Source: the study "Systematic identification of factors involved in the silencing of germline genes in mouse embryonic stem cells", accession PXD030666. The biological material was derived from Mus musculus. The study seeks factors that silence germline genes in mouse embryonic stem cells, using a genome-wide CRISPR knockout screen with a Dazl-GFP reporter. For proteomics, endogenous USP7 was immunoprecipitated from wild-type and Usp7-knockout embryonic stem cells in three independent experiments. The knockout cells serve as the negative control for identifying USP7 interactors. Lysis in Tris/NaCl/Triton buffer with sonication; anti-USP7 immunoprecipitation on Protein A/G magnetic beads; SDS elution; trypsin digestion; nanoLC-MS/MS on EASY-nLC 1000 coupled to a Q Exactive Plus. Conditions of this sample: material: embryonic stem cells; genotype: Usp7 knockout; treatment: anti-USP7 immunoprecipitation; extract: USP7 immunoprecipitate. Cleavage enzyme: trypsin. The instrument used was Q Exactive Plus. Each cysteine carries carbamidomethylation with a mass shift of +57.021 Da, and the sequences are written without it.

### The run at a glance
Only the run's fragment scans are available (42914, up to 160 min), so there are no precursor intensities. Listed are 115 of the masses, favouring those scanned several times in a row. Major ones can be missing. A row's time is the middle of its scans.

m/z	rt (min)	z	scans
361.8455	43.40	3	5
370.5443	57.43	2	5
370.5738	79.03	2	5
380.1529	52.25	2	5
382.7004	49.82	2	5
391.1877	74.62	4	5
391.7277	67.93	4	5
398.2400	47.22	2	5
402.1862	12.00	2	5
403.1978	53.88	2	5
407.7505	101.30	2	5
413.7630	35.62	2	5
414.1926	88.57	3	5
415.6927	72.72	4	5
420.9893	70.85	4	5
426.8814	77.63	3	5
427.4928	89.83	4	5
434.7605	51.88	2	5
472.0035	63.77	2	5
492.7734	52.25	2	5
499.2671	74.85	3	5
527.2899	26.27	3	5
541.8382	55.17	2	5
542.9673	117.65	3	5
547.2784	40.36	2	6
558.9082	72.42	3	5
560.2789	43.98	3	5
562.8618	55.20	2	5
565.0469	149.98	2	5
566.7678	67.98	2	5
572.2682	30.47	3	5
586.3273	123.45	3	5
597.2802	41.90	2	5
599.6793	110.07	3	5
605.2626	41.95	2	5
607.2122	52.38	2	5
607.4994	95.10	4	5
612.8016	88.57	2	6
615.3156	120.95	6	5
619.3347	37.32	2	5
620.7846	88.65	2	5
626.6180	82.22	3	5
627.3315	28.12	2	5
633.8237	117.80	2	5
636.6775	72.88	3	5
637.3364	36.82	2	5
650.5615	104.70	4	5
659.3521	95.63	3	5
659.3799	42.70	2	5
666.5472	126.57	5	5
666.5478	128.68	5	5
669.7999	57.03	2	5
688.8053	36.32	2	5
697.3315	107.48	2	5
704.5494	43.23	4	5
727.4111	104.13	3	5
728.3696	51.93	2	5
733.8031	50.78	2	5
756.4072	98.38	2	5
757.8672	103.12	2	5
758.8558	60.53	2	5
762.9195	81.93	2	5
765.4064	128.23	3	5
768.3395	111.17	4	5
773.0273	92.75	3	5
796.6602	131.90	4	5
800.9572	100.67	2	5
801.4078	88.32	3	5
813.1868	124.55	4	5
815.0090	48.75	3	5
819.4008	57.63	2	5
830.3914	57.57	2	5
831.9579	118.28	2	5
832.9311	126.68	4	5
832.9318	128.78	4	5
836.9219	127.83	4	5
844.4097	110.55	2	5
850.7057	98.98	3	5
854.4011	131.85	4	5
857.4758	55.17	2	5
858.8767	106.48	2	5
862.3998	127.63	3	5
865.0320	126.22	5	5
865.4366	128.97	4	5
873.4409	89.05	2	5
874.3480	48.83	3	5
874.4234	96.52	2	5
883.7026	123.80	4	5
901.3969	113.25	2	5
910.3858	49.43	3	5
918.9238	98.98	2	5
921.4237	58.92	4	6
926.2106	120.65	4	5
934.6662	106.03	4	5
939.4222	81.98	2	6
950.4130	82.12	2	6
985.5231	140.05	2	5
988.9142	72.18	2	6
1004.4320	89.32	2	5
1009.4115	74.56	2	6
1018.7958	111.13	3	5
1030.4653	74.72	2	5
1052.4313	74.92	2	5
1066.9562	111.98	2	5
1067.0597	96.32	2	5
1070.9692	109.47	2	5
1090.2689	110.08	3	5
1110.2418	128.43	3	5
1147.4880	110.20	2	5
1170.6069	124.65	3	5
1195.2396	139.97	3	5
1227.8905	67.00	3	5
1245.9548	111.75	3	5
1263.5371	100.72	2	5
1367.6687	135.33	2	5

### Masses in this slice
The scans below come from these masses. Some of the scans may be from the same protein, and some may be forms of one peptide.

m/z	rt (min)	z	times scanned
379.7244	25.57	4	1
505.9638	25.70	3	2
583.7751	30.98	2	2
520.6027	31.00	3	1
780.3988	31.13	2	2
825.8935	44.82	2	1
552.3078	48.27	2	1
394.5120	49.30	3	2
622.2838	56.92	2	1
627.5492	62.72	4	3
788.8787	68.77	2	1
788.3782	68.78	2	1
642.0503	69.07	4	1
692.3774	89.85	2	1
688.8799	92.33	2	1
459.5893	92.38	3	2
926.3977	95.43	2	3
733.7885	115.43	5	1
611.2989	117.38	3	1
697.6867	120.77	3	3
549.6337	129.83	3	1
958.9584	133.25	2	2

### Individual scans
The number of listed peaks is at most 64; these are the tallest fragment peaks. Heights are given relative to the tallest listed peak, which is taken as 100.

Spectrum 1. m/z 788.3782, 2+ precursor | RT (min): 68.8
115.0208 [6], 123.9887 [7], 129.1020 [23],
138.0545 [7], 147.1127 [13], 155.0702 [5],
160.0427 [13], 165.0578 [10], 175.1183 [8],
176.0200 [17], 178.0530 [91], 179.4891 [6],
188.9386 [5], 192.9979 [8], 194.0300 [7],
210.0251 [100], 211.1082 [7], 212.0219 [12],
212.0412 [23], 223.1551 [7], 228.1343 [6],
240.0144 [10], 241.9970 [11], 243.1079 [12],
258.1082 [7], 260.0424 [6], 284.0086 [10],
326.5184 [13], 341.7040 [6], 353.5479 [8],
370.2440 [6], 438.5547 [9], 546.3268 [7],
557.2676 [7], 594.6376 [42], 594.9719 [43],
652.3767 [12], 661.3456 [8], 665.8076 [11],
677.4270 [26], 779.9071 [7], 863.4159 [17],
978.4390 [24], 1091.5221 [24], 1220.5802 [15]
Possible identities:
  LNQELDSDDSAQLK - 0.99
Interpreted peaks:
y1-H2O: 129.1020
y1: 147.1127
b2-NH3: 211.1082
b2: 228.1343
y3-H2O: 370.2440
y5: 546.3268
y6: 661.3456
y12-H2O++: 665.8076
y8: 863.4159
y9: 978.4390
y10: 1091.5221
y11: 1220.5802

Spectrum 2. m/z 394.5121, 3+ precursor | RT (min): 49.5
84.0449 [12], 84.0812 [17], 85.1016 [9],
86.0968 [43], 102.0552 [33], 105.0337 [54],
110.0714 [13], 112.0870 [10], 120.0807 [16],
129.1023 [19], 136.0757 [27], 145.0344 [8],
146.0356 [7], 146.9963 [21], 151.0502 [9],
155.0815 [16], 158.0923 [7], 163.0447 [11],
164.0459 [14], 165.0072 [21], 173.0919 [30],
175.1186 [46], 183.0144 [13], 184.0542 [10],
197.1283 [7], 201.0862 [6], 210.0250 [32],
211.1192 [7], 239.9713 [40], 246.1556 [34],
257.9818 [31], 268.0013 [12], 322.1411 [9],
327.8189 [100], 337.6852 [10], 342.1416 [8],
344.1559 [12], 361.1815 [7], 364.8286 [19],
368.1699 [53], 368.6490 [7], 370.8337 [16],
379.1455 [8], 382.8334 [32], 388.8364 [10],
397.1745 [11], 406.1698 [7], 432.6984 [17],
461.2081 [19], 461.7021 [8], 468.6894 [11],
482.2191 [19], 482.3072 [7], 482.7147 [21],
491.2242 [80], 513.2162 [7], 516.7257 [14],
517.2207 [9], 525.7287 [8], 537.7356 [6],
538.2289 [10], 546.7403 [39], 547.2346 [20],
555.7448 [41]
Possible identities:
  AEGLQVGQDAR, carrying a calcium ion in place of two protons (+37.947 Da) at an undetermined site - 0.90
Interpreted peaks:
imm E-H2O: 84.0449
imm L/I: 86.0968
imm E: 102.0552
imm R-NH3: 112.0870
y1-NH3: 158.0923
a2: 173.0919
y1: 175.1186
b2: 201.0862
y2: 246.1556
y9+++: 327.8189
y6++: 342.1416
y10+++: 370.8337
precursor-NH3+++: 388.8364
y7++: 406.1698
b5-NH3: 482.2191
y9-NH3++: 482.7147
y9++: 491.2242
y10-H2O++: 546.7403
y10-NH3++: 547.2346
y10++: 555.7448

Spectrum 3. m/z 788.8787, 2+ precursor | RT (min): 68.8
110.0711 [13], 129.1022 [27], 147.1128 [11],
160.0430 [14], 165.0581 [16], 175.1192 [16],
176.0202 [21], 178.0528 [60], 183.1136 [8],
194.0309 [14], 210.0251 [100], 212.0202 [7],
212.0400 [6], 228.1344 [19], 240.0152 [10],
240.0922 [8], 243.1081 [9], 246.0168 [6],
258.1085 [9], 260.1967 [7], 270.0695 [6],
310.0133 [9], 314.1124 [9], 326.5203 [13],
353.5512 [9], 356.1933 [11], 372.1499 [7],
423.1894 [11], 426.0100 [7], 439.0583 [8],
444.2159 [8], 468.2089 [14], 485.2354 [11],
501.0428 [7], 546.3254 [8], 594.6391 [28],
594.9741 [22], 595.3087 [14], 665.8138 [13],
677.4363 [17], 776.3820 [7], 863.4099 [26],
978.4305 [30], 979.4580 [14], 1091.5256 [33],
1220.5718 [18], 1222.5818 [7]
Possible identities:
  LNQELDSDDSAQLK selected as M+1 - 0.99
Interpreted peaks:
y1-H2O: 129.1022
y1: 147.1128
b2: 228.1344
y2: 260.1967
b3: 356.1933
int NQE: 372.1499
b4-NH3: 468.2089
b4: 485.2354
y5: 546.3254
y12-H2O++: 665.8138
y7: 776.3820
y8: 863.4099
y9: 978.4305
y10: 1091.5256
y11: 1220.5718

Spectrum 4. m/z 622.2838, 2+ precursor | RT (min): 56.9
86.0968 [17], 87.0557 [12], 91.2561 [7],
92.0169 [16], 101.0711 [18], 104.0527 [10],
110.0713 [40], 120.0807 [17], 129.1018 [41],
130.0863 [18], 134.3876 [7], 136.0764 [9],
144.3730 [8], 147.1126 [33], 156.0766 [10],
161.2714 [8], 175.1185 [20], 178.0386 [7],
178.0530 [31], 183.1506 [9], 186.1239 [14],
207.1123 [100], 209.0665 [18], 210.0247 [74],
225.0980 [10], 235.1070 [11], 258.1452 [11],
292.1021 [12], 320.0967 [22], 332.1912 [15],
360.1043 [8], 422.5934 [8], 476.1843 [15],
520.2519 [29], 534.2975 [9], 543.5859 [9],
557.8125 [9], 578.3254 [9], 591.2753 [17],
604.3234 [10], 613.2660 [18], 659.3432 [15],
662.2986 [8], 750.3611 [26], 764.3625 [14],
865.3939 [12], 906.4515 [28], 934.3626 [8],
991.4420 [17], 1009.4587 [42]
Possible identities:
  SFGSTCQLSEK - 0.90
Interpreted peaks:
imm L/I: 86.0968
imm Q: 101.0711
imm F: 120.0807
y1-H2O: 129.1018
y1-NH3: 130.0863
y1: 147.1126
a2: 207.1123
b2: 235.1070
y2-H2O: 258.1452
y5: 604.3234
y6: 764.3625
y7: 865.3939
y9-H2O: 991.4420
y9: 1009.4587

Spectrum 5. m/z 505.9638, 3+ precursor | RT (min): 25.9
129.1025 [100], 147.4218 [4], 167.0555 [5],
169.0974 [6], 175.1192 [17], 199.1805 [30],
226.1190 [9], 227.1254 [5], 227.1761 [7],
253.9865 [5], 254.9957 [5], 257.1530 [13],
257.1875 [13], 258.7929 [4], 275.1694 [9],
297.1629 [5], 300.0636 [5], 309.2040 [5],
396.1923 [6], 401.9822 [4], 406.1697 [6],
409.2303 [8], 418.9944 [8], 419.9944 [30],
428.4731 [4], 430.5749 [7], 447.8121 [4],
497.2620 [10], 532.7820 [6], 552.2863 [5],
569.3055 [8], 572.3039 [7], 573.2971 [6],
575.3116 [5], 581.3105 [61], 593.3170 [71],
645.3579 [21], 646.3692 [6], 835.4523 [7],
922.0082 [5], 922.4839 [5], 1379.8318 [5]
Possible identities:
  LIKPAASNKPSPHR - 0.99
Interpreted peaks:
int PA: 169.0974
y1: 175.1192
a2: 199.1805
b2: 227.1761
y5++: 297.1629
y3: 409.2303
y12+++: 430.5749
y9++: 497.2620
y10++: 532.7820
int PAASNK: 569.3055
y11-H2O++: 572.3039
y5-H2O: 575.3116
y11++: 581.3105
y5: 593.3170
y12++: 645.3579
y7: 835.4523
y8: 922.4839

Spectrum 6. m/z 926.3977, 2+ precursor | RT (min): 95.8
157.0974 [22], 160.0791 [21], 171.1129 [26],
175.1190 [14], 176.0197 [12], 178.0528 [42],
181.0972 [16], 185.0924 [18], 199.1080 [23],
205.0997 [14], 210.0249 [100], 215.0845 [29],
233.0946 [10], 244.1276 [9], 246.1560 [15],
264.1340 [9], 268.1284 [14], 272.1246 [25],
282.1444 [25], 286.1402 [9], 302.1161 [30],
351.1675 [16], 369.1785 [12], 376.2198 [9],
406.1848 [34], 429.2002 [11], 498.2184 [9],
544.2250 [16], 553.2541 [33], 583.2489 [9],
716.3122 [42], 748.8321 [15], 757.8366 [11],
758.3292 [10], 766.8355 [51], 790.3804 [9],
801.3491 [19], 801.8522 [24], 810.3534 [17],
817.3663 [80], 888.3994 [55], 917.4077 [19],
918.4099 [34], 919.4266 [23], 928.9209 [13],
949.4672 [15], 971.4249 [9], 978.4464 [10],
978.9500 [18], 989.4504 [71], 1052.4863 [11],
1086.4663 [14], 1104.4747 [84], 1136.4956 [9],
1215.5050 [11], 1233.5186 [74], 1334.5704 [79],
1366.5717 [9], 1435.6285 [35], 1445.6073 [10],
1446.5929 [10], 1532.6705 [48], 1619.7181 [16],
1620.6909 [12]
Possible identities: unknown

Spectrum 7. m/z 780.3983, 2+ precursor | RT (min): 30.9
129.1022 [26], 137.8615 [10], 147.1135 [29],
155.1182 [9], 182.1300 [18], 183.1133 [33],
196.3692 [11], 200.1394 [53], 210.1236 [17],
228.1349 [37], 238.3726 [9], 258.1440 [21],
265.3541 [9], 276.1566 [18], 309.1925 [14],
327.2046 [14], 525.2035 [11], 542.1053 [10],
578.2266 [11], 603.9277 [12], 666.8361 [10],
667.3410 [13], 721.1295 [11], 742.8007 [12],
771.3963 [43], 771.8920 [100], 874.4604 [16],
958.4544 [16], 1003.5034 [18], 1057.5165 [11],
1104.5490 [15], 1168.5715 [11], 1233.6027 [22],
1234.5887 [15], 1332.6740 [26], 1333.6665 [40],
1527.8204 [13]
Possible identities:
  QVVETEQNKEVEK - 0.99
Interpreted peaks:
y1-H2O: 129.1022
y1: 147.1135
a2: 200.1394
b2-H2O: 210.1236
b2: 228.1349
y2-H2O: 258.1440
y2: 276.1566
b3-H2O: 309.1925
b3: 327.2046
y11++: 666.8361
y11++ iso1: 667.3410
precursor-H2O++: 771.3963
precursor-NH3++: 771.8920
y7: 874.4604
y8: 1003.5034
y9: 1104.5490
y10: 1233.6027
y11: 1332.6740
y11 iso1: 1333.6665

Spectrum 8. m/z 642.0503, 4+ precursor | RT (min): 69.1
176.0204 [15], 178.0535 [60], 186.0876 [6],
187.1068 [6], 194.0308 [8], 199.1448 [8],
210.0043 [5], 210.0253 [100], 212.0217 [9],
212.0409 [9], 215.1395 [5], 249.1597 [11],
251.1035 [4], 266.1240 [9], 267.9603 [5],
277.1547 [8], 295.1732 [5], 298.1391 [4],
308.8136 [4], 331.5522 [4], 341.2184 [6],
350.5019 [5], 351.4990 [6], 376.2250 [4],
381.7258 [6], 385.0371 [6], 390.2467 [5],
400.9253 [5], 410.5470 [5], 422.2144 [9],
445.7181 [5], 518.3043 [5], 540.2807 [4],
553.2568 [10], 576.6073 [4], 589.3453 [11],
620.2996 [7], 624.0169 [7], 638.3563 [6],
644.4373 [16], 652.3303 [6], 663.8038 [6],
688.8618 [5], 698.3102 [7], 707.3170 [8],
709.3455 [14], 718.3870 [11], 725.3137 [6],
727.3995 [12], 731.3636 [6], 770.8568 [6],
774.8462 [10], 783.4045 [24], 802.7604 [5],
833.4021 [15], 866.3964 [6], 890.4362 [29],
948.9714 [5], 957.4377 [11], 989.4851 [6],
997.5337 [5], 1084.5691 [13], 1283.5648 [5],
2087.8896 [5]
Possible identities:
  HQGVMVGM[+15.9949]GQK[+42.0106]DSYVGDEAQSKR - 0.99
Interpreted peaks:
b2: 266.1240
y5++: 295.1732
y3: 390.2467
b4: 422.2144
y8++: 445.7181
y4: 518.3043
b5: 553.2568
y5: 589.3453
y11++: 620.2996
b6: 652.3303
b12++: 663.8038
b13-H2O++: 698.3102
b13++: 707.3170
b7: 709.3455
y6: 718.3870
y7: 833.4021
y8: 890.4362
y17++: 957.4377
y9: 989.4851

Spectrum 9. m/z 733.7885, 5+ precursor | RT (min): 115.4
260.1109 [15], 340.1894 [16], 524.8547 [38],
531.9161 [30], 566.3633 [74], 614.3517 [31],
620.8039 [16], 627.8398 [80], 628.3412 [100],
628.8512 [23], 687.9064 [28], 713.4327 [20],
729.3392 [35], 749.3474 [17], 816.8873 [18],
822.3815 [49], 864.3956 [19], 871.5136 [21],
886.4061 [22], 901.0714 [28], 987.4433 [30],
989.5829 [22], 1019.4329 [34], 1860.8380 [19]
Possible identities: unknown

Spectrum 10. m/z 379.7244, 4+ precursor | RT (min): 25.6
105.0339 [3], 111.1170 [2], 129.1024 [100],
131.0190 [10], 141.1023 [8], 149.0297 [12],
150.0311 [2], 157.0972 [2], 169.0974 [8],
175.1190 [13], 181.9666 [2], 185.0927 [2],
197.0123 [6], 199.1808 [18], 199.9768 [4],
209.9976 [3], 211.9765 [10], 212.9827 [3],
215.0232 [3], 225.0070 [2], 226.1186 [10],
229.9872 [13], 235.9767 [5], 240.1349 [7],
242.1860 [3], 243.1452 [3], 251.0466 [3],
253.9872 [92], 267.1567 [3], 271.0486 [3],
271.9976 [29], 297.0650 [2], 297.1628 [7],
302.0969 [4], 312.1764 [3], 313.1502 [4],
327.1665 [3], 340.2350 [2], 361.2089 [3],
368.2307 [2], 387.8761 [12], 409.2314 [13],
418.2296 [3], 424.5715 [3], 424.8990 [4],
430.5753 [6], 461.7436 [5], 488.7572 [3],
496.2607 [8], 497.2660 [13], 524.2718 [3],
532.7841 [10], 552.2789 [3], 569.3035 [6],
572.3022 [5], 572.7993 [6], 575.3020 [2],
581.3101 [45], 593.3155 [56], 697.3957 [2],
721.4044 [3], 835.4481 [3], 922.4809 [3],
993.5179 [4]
The same neutral mass as scan 5, at another charge and at about the same time. Shared peaks include scan 5's y5, y5++, y7, y8, y9++, y10++, y11++ and y12+++.
Possible identities:
  LIKPAASNKPSPHR - 0.99
Interpreted peaks:
y1: 175.1190
a2: 199.1808
int PAA: 240.1349
y5++: 297.1628
y2: 312.1764
int PAAS: 327.1665
y6++: 361.2089
int KPAA: 368.2307
y11+++: 387.8761
y3: 409.2314
y7++: 418.2296
y12+++: 430.5753
y8++: 461.7436
y9-NH3++: 488.7572
y4: 496.2607
y9++: 497.2660
y10-NH3++: 524.2718
y10++: 532.7841
int PAASNK: 569.3035
y11-H2O++: 572.3022
y11-NH3++: 572.7993
y5-H2O: 575.3020
y11++: 581.3101
y5: 593.3155
y6: 721.4044
y7: 835.4481
y8: 922.4809
y9: 993.5179

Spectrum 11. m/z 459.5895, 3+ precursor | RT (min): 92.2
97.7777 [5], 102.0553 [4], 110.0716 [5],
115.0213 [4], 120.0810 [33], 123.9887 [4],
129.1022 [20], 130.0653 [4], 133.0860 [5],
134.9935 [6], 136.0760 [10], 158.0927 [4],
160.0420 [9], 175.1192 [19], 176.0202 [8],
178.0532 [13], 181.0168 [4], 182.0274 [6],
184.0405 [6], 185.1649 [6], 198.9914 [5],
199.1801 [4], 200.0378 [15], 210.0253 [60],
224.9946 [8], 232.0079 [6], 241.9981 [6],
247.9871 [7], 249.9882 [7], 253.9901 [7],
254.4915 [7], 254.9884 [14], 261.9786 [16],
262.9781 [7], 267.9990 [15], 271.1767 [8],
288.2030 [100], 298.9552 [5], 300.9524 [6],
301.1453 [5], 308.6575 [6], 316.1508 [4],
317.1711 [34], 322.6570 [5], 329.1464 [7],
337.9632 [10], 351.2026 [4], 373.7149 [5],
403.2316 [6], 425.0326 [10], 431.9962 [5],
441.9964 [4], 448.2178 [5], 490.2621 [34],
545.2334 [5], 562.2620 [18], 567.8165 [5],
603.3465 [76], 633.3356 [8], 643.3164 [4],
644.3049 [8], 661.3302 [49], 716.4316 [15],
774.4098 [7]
Possible identities:
  FGKDNVILSDIR - 0.99
Interpreted peaks:
imm F: 120.0810
y1-NH3: 158.0927
y1: 175.1192
y2-NH3: 271.1767
y2: 288.2030
int LSD: 316.1508
b6-NH3++: 322.6570
int DNV: 329.1464
y3: 403.2316
b4: 448.2178
y4: 490.2621
b5-NH3: 545.2334
b5: 562.2620
y5: 603.3465
a6: 633.3356
b6-H2O: 643.3164
b6-NH3: 644.3049
b6: 661.3302
y6: 716.4316
b7: 774.4098

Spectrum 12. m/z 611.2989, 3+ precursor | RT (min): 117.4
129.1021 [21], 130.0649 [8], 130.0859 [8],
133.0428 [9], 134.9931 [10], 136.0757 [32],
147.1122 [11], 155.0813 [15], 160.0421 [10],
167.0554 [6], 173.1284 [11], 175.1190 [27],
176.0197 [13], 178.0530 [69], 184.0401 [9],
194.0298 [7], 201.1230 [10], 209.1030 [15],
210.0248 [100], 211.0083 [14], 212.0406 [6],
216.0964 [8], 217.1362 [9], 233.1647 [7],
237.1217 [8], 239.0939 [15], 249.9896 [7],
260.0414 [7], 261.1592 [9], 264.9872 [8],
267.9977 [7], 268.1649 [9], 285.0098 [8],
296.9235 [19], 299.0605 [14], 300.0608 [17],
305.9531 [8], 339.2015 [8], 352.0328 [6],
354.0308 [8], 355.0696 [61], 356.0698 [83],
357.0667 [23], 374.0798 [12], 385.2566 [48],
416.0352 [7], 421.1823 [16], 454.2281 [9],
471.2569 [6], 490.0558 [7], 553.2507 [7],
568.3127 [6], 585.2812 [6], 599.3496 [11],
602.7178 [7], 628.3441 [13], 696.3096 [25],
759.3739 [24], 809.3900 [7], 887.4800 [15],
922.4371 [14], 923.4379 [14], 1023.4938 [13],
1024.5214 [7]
Possible identities:
  HAPDFQITYCVDPLR - 0.99
Interpreted peaks:
imm C(cam): 133.0428
imm Y: 136.0757
y1: 175.1190
b2: 209.1030
y3: 385.2566
b4: 421.1823
y5: 599.3496
b6: 696.3096
y6: 759.3739
b7: 809.3900
y7: 922.4371
y7 iso1: 923.4379
y8: 1023.4938

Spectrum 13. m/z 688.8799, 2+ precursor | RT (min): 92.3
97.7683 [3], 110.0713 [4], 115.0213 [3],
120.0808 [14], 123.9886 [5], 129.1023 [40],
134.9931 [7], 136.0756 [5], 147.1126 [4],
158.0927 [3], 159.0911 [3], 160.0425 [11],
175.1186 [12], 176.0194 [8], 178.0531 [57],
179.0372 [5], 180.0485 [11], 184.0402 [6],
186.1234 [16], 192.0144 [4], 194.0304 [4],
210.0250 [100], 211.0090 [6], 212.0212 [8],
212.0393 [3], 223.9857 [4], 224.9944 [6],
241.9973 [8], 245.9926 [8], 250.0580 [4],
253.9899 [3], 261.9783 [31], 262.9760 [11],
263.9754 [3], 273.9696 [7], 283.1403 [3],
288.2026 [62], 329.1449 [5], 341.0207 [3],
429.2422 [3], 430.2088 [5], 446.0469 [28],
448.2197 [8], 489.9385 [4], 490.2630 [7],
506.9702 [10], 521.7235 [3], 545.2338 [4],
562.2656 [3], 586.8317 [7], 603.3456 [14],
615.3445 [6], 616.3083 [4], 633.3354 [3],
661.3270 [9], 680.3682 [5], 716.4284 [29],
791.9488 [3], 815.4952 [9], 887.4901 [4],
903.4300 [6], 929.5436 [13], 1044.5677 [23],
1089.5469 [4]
The same neutral mass as scan 11, at another charge and at about the same time. Recurring here: that scan's b4, b5, b6, y1, y2, y4, y5 and y6.
Possible identities:
  FGKDNVILSDIR - 0.99
Interpreted peaks:
imm F: 120.0808
y1-NH3: 158.0927
y1: 175.1186
y2: 288.2026
int DNV: 329.1449
b4-H2O: 430.2088
b4: 448.2197
y4: 490.2630
b5-NH3: 545.2338
b5: 562.2656
y10++: 586.8317
y5: 603.3456
y11++: 615.3445
a6: 633.3354
b6: 661.3270
precursor-NH3++: 680.3682
y6: 716.4284
y7: 815.4952
b8: 887.4901
y8: 929.5436
y9: 1044.5677
b10: 1089.5469

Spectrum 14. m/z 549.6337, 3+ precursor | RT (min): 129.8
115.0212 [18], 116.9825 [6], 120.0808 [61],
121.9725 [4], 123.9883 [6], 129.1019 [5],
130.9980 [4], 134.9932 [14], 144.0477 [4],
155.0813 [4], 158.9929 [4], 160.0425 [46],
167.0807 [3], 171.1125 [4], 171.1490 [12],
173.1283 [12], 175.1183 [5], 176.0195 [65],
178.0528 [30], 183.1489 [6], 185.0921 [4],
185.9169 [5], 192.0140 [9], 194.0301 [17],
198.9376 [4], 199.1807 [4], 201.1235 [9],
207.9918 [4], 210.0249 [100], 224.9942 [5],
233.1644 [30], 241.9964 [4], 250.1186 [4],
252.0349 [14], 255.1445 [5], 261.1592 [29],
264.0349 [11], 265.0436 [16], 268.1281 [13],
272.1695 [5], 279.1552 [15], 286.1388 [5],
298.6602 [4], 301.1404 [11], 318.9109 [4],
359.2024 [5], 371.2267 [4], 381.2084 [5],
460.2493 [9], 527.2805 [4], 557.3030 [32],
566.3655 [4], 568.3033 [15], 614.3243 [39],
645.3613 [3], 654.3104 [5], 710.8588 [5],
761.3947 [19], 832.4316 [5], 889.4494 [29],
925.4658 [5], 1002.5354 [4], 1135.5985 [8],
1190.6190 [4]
Possible identities:
  LFVPSTIGAFGPTSPR - 0.99
Interpreted peaks:
imm F: 120.0808
y1: 175.1183
a2: 233.1644
y2-NH3: 255.1445
b2: 261.1592
int PST-H2O: 268.1281
y2: 272.1695
y5++: 279.1552
int PST: 286.1388
y6-H2O++: 298.6602
y3: 359.2024
y4: 460.2493
int PSTIGA: 527.2805
y5: 557.3030
y6: 614.3243
b6: 645.3613
y7: 761.3947
y8: 832.4316
y9: 889.4494
y10: 1002.5354
y12: 1190.6190

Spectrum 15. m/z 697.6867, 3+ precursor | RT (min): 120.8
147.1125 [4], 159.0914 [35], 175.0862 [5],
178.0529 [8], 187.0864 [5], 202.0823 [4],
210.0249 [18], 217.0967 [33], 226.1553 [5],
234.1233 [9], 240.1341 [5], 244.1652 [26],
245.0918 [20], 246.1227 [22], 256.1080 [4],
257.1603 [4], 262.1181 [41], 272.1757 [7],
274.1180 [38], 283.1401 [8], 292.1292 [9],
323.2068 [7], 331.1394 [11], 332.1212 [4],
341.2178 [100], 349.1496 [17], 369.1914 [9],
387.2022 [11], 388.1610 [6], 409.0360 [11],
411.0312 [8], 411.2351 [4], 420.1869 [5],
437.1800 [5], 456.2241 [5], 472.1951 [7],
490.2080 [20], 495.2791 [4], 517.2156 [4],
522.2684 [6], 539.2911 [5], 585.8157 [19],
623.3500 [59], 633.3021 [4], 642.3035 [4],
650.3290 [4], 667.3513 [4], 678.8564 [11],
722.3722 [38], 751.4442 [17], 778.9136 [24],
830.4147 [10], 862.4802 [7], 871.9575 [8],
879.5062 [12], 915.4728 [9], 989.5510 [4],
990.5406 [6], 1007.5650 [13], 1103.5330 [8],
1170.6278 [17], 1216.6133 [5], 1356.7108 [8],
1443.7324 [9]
Possible identities:
  YPETTEGGRPKLGGLM[+15.9949]DPR selected as M+1 - 0.30
Interpreted peaks:
y2: 272.1757
y3-H2O: 369.1914
y3: 387.2022
y4-NH3: 517.2156
b14++: 722.3722
b15++: 778.9136
y17++: 915.4728
b11: 1216.6133
b14: 1443.7324

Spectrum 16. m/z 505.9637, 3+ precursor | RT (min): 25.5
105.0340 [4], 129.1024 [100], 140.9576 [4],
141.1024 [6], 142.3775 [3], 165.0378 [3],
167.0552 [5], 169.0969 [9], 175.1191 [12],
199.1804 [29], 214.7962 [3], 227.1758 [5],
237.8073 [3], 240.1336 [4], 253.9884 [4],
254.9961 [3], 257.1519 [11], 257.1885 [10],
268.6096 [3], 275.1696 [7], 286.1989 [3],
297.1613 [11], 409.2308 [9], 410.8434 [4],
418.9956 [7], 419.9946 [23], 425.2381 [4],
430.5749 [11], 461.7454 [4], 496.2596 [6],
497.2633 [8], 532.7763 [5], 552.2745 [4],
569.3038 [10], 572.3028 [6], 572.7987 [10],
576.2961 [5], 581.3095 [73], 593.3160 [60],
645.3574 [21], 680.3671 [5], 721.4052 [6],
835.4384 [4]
Same precursor as scan 5 and at about the same time. The peaks in common include scan 5's y1, y3, y5, y5++, y9++, y11++, y12++ and y12+++.
Possible identities:
  LIKPAASNKPSPHR - 0.99
Interpreted peaks:
int PA-CO: 141.1024
int PA: 169.0969
y1: 175.1191
a2: 199.1804
b2: 227.1758
int PAA: 240.1336
y5++: 297.1613
y3: 409.2308
y12+++: 430.5749
y8++: 461.7454
y4: 496.2596
y9++: 497.2633
int PAASNK: 569.3038
y11-H2O++: 572.3028
y11-NH3++: 572.7987
y11++: 581.3095
y5: 593.3160
y12++: 645.3574
y6: 721.4052

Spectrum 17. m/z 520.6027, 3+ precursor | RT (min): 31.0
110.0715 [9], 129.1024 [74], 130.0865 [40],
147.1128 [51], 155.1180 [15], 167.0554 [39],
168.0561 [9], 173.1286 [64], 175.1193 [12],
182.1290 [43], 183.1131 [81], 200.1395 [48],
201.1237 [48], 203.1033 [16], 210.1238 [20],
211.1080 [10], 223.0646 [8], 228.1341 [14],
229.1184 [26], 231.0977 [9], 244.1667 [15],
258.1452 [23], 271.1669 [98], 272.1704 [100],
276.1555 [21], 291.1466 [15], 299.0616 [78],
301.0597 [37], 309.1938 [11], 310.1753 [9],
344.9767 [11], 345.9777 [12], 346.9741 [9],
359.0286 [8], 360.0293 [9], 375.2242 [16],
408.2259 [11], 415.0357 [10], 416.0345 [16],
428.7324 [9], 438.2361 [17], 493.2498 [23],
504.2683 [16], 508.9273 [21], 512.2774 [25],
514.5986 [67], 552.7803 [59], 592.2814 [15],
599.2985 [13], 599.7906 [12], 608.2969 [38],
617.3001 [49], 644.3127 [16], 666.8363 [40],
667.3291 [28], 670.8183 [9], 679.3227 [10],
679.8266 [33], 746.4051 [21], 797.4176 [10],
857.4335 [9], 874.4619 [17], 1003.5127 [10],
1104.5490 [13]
Same neutral mass as scan 7, in a different charge state and at about the same time. The peaks in common include that scan's b2, y1, y2, y7, y8, y9 and y11++.
Possible identities:
  QVVETEQNKEVEK - 0.99
Interpreted peaks:
y1-H2O: 129.1024
y1-NH3: 130.0865
y1: 147.1128
a2: 200.1395
b2-H2O: 210.1238
b2-NH3: 211.1080
b2: 228.1341
y2-H2O: 258.1452
y2: 276.1555
b3-H2O: 309.1938
b3-NH3: 310.1753
y3: 375.2242
y7-H2O++: 428.7324
b4-H2O: 438.2361
y8-H2O++: 493.2498
y4: 504.2683
precursor-H2O+++: 514.5986
y9++: 552.7803
y10-H2O++: 608.2969
y10++: 617.3001
y11++: 666.8363
y6: 746.4051
y7-NH3: 857.4335
y7: 874.4619
y8: 1003.5127
y9: 1104.5490

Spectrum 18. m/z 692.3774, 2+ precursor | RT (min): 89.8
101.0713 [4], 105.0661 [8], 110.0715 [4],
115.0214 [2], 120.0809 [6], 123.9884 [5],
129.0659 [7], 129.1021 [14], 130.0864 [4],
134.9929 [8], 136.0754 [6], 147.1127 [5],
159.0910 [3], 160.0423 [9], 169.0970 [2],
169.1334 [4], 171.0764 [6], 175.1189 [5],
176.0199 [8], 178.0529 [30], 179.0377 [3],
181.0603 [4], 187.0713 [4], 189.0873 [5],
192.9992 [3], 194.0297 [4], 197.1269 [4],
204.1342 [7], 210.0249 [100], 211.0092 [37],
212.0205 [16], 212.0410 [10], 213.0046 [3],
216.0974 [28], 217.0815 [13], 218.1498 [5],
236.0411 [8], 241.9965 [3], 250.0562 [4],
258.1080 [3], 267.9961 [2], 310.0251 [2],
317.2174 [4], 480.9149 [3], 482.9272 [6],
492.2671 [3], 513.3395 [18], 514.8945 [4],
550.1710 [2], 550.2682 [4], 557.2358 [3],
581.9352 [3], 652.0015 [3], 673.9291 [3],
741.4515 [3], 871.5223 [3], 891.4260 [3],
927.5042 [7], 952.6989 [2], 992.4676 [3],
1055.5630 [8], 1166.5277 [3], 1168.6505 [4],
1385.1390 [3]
Possible identities:
  SQLGAGEEVPVIGK - 0.99
Interpreted peaks:
imm Q: 101.0713
y1-H2O: 129.1021
y1-NH3: 130.0864
y1: 147.1127
y2: 204.1342
b2: 216.0974
y3: 317.2174
y5: 513.3395
y7: 741.4515
y9: 927.5042
y11: 1055.5630
y12: 1168.6505

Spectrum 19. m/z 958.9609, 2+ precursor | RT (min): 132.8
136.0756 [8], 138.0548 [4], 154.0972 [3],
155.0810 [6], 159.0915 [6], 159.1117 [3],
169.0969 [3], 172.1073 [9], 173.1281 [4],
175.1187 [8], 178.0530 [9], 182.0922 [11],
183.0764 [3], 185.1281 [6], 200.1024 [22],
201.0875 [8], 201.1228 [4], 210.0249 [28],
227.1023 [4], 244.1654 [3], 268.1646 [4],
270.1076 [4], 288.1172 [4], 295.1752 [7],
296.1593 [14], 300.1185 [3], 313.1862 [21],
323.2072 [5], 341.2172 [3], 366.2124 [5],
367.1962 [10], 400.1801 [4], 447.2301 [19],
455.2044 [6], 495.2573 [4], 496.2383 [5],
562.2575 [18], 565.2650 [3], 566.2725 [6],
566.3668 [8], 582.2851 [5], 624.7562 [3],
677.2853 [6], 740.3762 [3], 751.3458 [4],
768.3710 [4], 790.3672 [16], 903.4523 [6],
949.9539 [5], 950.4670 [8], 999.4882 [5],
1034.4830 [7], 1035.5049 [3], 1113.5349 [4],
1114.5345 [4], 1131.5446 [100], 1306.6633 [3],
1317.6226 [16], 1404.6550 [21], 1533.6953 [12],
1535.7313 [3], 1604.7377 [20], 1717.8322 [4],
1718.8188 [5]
Possible identities:
  QAIAESWPMILDDSNAR - 0.99
Interpreted peaks:
imm W: 159.0915
a2: 172.1073
y1: 175.1187
b2-H2O: 182.0922
b2-NH3: 183.0764
int AI: 185.1281
b2: 200.1024
int AE: 201.0875
int AES-H2O: 270.1076
int AES: 288.1172
b3-H2O: 295.1752
b3-NH3: 296.1593
b3: 313.1862
b4-H2O: 366.2124
b4-NH3: 367.1962
y4: 447.2301
b5-H2O: 495.2573
b5-NH3: 496.2383
y5: 562.2575
y10++: 566.2725
b6-H2O: 582.2851
y6: 677.2853
b7-H2O: 768.3710
y7: 790.3672
y8: 903.4523
precursor-H2O++: 949.9539
y9: 1034.4830
y10-H2O: 1113.5349
y10-H2O iso1: 1114.5345
y10: 1131.5446
y11: 1317.6226
y12: 1404.6550
y13: 1533.6953
y14: 1604.7377
y15: 1717.8322

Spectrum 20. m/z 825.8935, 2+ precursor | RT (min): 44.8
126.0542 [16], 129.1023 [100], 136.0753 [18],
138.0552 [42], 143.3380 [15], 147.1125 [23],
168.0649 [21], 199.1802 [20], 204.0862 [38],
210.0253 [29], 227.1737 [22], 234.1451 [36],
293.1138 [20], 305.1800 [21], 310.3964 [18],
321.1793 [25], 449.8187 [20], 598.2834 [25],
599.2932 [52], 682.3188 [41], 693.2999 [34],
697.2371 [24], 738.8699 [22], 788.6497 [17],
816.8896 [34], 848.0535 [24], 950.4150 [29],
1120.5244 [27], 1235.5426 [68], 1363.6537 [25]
Possible identities:
  SSIKDGLQENEESSK - 0.99
Interpreted peaks:
y1-H2O: 129.1023
y1: 147.1125
y2: 234.1451
y3: 321.1793
y12++: 682.3188
y6: 693.2999
y13++: 738.8699
precursor-H2O++: 816.8896
y8: 950.4150
y10: 1120.5244
y11: 1235.5426
y12: 1363.6537

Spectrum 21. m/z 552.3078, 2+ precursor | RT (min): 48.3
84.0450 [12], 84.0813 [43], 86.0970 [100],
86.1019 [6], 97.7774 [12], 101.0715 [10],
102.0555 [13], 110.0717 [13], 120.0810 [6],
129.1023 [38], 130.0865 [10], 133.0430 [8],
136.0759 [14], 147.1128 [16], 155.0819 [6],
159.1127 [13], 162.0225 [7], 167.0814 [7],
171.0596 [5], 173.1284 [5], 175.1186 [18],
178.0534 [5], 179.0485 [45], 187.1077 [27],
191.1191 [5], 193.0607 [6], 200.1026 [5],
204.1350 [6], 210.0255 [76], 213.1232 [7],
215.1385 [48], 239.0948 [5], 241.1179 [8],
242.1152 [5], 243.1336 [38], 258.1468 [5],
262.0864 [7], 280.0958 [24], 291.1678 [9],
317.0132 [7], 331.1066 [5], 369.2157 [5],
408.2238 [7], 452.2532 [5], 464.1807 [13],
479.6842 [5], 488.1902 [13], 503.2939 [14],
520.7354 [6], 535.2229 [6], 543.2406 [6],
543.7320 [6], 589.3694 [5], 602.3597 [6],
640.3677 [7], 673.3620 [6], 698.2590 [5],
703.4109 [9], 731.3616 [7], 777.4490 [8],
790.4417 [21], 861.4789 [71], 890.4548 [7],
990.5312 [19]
Possible identities:
  IEASTVQTVR - 0.99
Interpreted peaks:
imm E-H2O: 84.0450
imm L/I: 86.0970
imm Q: 101.0715
imm E: 102.0555
y1: 175.1186
a2: 215.1385
b2: 243.1336
y4: 503.2939
y5: 602.3597
y6: 703.4109
y7: 790.4417
y8: 861.4789
y9: 990.5312

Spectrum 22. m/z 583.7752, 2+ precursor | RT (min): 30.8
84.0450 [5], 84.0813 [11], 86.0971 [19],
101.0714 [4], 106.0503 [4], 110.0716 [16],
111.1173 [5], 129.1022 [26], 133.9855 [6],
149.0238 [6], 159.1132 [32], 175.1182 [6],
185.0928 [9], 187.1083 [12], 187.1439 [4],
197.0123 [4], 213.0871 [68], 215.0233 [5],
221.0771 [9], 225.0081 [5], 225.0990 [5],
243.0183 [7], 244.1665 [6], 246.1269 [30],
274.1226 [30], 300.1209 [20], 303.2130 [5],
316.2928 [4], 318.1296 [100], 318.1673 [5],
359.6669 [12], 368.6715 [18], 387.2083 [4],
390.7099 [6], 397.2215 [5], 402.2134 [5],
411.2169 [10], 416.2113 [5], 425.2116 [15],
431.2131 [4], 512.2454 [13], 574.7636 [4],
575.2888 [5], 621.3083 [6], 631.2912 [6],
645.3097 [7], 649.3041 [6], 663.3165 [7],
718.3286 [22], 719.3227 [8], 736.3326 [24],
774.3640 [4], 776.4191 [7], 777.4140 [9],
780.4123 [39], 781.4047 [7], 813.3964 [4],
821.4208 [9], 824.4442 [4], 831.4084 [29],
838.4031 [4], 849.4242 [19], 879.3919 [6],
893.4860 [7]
Possible identities:
  SVTHSHSLPDS - 0.99
Interpreted peaks:
imm L/I: 86.0971
y1: 106.0503
imm H: 110.0716
a2: 159.1132
int PD-CO: 185.0928
b2: 187.1083
int PD: 213.0871
y2: 221.0771
int HS: 225.0990
y3-H2O: 300.1209
y3: 318.1296
b7-H2O++: 359.6669
b7++: 368.6715
a4: 397.2215
b8-H2O++: 416.2113
b4: 425.2116
y4: 431.2131
b5: 512.2454
precursor-H2O++: 574.7636
a6: 621.3083
b6-H2O: 631.2912
b6: 649.3041
b7-H2O: 718.3286
b7: 736.3326
a8: 821.4208
b8-H2O: 831.4084
b8: 849.4242
y8: 879.3919

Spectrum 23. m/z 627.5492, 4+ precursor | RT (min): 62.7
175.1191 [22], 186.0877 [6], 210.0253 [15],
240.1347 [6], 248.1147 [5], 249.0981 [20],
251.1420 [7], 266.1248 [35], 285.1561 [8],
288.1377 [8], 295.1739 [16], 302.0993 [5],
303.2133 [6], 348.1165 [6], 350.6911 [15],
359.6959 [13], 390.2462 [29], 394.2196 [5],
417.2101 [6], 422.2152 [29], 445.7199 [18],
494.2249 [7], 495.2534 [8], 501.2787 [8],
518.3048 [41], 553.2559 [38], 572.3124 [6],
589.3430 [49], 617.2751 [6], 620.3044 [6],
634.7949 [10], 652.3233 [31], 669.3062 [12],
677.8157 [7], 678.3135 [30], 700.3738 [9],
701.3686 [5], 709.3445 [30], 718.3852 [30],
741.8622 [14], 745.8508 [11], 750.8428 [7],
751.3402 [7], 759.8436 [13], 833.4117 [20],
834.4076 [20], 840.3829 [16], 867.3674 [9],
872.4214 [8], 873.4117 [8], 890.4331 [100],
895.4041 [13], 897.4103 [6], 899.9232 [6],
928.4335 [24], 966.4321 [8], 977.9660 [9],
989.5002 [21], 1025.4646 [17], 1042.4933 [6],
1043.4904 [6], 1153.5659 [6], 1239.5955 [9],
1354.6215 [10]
Relative to scan 8, this peptide measures about 58.00 Da lighter. Recurring here: scan 8's y5, y5++, y6, y7, y8, y8++, y9 and y11++. Shifted by that mass, divided by the ion's charge: that scan's b12++ to 634.7949, b13++ to 678.3135, y17++ to 928.4335.
Possible identities:
  HQGVMVGMGQKDSYVGDEAQSKR - 0.99
Interpreted peaks:
y1: 175.1191
int QG: 186.0877
y6+++: 240.1347
b2-H2O: 248.1147
b2-NH3: 249.0981
y4-NH3++: 251.1420
b2: 266.1248
int QGV: 285.1561
int GVM: 288.1377
y5++: 295.1739
int GDE: 302.0993
y2: 303.2133
y6-H2O++: 350.6911
y6++: 359.6959
y3: 390.2462
a4: 394.2196
y7++: 417.2101
b4: 422.2152
y8++: 445.7199
int KDSY: 494.2249
y9++: 495.2534
y4-NH3: 501.2787
y4: 518.3048
b5: 553.2559
y5-NH3: 572.3124
y5: 589.3430
y11++: 620.3044
b12++: 634.7949
b6: 652.3233
b13-H2O++: 669.3062
y12++: 677.8157
b13++: 678.3135
y6-H2O: 700.3738
b7: 709.3445
y6: 718.3852
y13++: 741.8622
b14-H2O++: 750.8428
b14-H2O++ iso1: 751.3402
b14++: 759.8436
y7: 833.4117
y15++: 834.4076
b8: 840.3829
y8-H2O: 872.4214
y8-NH3: 873.4117
y8: 890.4331
b17++: 895.4041
b9: 897.4103
y16++: 899.9232
y17++: 928.4335
y18++: 977.9660
y9: 989.5002
b10: 1025.4646
y19++: 1043.4904
b11: 1153.5659
y11: 1239.5955
y12: 1354.6215

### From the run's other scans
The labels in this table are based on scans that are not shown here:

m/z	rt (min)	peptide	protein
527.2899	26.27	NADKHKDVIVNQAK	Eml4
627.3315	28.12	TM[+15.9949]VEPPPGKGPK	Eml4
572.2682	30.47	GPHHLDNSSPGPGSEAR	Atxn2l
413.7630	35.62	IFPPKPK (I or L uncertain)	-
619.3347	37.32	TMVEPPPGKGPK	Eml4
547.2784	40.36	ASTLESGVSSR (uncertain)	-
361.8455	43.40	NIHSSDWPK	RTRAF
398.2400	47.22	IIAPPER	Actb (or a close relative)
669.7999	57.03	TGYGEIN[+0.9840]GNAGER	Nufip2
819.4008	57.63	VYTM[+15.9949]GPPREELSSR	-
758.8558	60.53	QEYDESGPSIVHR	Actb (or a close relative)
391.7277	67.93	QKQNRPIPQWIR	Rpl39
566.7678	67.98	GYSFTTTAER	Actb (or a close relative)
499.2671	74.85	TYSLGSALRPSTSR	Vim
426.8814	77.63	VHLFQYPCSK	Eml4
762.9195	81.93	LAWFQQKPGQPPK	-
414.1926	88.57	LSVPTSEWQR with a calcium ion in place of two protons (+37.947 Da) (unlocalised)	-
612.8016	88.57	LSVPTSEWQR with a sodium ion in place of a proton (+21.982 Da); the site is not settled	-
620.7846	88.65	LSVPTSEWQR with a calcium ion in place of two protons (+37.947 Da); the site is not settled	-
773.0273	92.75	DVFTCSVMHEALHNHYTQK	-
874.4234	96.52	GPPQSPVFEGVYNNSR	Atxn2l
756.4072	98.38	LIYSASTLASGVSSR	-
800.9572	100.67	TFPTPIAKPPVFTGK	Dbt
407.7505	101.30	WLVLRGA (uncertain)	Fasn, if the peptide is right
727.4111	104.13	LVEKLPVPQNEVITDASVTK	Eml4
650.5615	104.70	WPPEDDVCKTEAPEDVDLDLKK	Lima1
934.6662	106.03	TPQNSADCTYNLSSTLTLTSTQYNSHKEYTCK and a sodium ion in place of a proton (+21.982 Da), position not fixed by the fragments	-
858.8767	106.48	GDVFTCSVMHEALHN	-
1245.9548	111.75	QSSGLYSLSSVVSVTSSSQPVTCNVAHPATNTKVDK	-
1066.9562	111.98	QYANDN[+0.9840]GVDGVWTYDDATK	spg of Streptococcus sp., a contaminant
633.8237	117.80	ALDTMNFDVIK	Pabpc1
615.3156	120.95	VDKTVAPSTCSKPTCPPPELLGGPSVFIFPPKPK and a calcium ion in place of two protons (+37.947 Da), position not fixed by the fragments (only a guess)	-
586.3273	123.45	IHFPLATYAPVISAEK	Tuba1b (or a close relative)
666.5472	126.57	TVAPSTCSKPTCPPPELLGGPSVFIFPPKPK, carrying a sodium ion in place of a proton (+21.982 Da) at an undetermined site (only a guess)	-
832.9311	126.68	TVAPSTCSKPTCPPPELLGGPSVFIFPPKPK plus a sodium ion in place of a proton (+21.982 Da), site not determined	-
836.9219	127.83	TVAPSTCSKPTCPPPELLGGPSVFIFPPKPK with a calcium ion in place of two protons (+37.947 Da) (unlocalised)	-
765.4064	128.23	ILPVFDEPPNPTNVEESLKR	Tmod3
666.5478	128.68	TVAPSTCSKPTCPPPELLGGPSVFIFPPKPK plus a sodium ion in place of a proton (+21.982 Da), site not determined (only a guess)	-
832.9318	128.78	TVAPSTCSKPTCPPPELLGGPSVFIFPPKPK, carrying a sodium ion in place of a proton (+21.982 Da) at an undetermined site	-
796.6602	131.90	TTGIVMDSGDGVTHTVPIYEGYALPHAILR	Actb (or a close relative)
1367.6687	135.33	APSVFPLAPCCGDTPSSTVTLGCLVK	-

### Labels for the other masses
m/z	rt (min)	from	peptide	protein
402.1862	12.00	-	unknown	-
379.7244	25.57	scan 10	LIKPAASNKPSPHR	Cep162
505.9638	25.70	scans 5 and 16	LIKPAASNKPSPHR	Cep162
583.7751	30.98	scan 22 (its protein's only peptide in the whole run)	SVTHSHSLPDS	Med21 (rests on one peptide)
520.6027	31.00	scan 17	QVVETEQNKEVEK	Cep162
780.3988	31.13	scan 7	QVVETEQNKEVEK	Cep162
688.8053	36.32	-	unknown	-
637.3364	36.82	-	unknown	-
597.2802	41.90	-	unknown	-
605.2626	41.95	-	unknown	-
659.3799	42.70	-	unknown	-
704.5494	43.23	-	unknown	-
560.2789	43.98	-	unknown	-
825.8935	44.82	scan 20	SSIKDGLQENEESSK	Cep162
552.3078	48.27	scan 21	IEASTVQTVR	Cep162
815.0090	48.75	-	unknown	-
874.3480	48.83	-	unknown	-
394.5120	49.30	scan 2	AEGLQVGQDAR with a calcium ion in place of two protons (+37.947 Da) (unlocalised)	Atxn2l (or a close relative)
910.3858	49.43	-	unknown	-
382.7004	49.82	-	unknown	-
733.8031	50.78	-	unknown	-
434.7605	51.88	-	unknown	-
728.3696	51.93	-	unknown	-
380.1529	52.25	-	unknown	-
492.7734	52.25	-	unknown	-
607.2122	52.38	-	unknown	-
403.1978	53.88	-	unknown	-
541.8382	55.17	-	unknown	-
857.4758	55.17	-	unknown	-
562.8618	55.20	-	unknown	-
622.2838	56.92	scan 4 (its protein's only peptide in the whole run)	SFGSTCQLSEK	Top2a (rests on one peptide)
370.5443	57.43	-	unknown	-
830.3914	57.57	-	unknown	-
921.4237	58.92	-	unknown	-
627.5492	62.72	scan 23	HQGVMVGMGQKDSYVGDEAQSKR	Actb (or a close relative)
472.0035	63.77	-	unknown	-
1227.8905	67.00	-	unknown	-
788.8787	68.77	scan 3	LNQELDSDDSAQLK selected as M+1	Cep162
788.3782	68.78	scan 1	LNQELDSDDSAQLK	Cep162
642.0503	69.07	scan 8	HQGVMVGM[+15.9949]GQK[+42.0106]DSYVGDEAQSKR	Actb (or a close relative)
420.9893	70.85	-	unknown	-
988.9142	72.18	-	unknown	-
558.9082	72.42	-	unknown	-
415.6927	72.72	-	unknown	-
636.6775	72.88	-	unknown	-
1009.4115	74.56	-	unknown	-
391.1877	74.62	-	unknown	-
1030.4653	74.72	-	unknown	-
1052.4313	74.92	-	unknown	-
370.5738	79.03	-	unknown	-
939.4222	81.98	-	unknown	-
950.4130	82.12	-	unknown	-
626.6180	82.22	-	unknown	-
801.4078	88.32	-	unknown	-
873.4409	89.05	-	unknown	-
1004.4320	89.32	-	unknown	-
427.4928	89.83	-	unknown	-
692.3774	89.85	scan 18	SQLGAGEEVPVIGK	Cep162
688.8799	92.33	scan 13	FGKDNVILSDIR	Tdh
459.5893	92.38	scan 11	FGKDNVILSDIR	Tdh
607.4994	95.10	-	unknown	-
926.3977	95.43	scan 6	unknown	-
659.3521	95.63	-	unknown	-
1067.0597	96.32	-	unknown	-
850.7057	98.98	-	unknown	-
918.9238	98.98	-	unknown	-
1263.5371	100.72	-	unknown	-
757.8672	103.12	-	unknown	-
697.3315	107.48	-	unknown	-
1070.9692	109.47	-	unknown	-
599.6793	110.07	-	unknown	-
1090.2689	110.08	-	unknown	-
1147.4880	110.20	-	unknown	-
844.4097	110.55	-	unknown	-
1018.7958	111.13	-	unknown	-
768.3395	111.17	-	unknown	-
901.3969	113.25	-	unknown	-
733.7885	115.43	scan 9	unknown	-
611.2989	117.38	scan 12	HAPDFQITYCVDPLR	Tdh
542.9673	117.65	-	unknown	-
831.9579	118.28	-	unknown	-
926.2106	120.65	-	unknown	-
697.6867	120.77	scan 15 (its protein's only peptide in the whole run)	YPETTEGGRPKLGGLM[+15.9949]DPR selected as M+1 (only a guess)	Polr2a, if the peptide is right (rests on one peptide)
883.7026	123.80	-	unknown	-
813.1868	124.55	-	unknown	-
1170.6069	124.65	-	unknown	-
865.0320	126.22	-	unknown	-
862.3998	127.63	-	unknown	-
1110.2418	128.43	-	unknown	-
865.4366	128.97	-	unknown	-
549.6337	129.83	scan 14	LFVPSTIGAFGPTSPR	Tdh
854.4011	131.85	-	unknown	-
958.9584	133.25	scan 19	QAIAESWPMILDDSNAR	Tdh
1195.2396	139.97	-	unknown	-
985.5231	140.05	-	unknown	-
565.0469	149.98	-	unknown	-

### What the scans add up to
- Scans 1, 3, 5, 7, 10, 16, 17, 18, 20 and 21: 6 peptides of Centrosomal protein of 162 kDa (Cep162, Q6ZQ06). These scans cover residues 154-167, 315-339, 469-482, 560-573 and 1342-1354 of its 1403 residues.
- Scans 11, 12, 13, 14 and 19: 4 peptides of L-threonine 3-dehydrogenase, mitochondrial (Tdh, Q8K3F7). These scans cover residues 79-90, 165-180 and 310-341 of its 373 residues.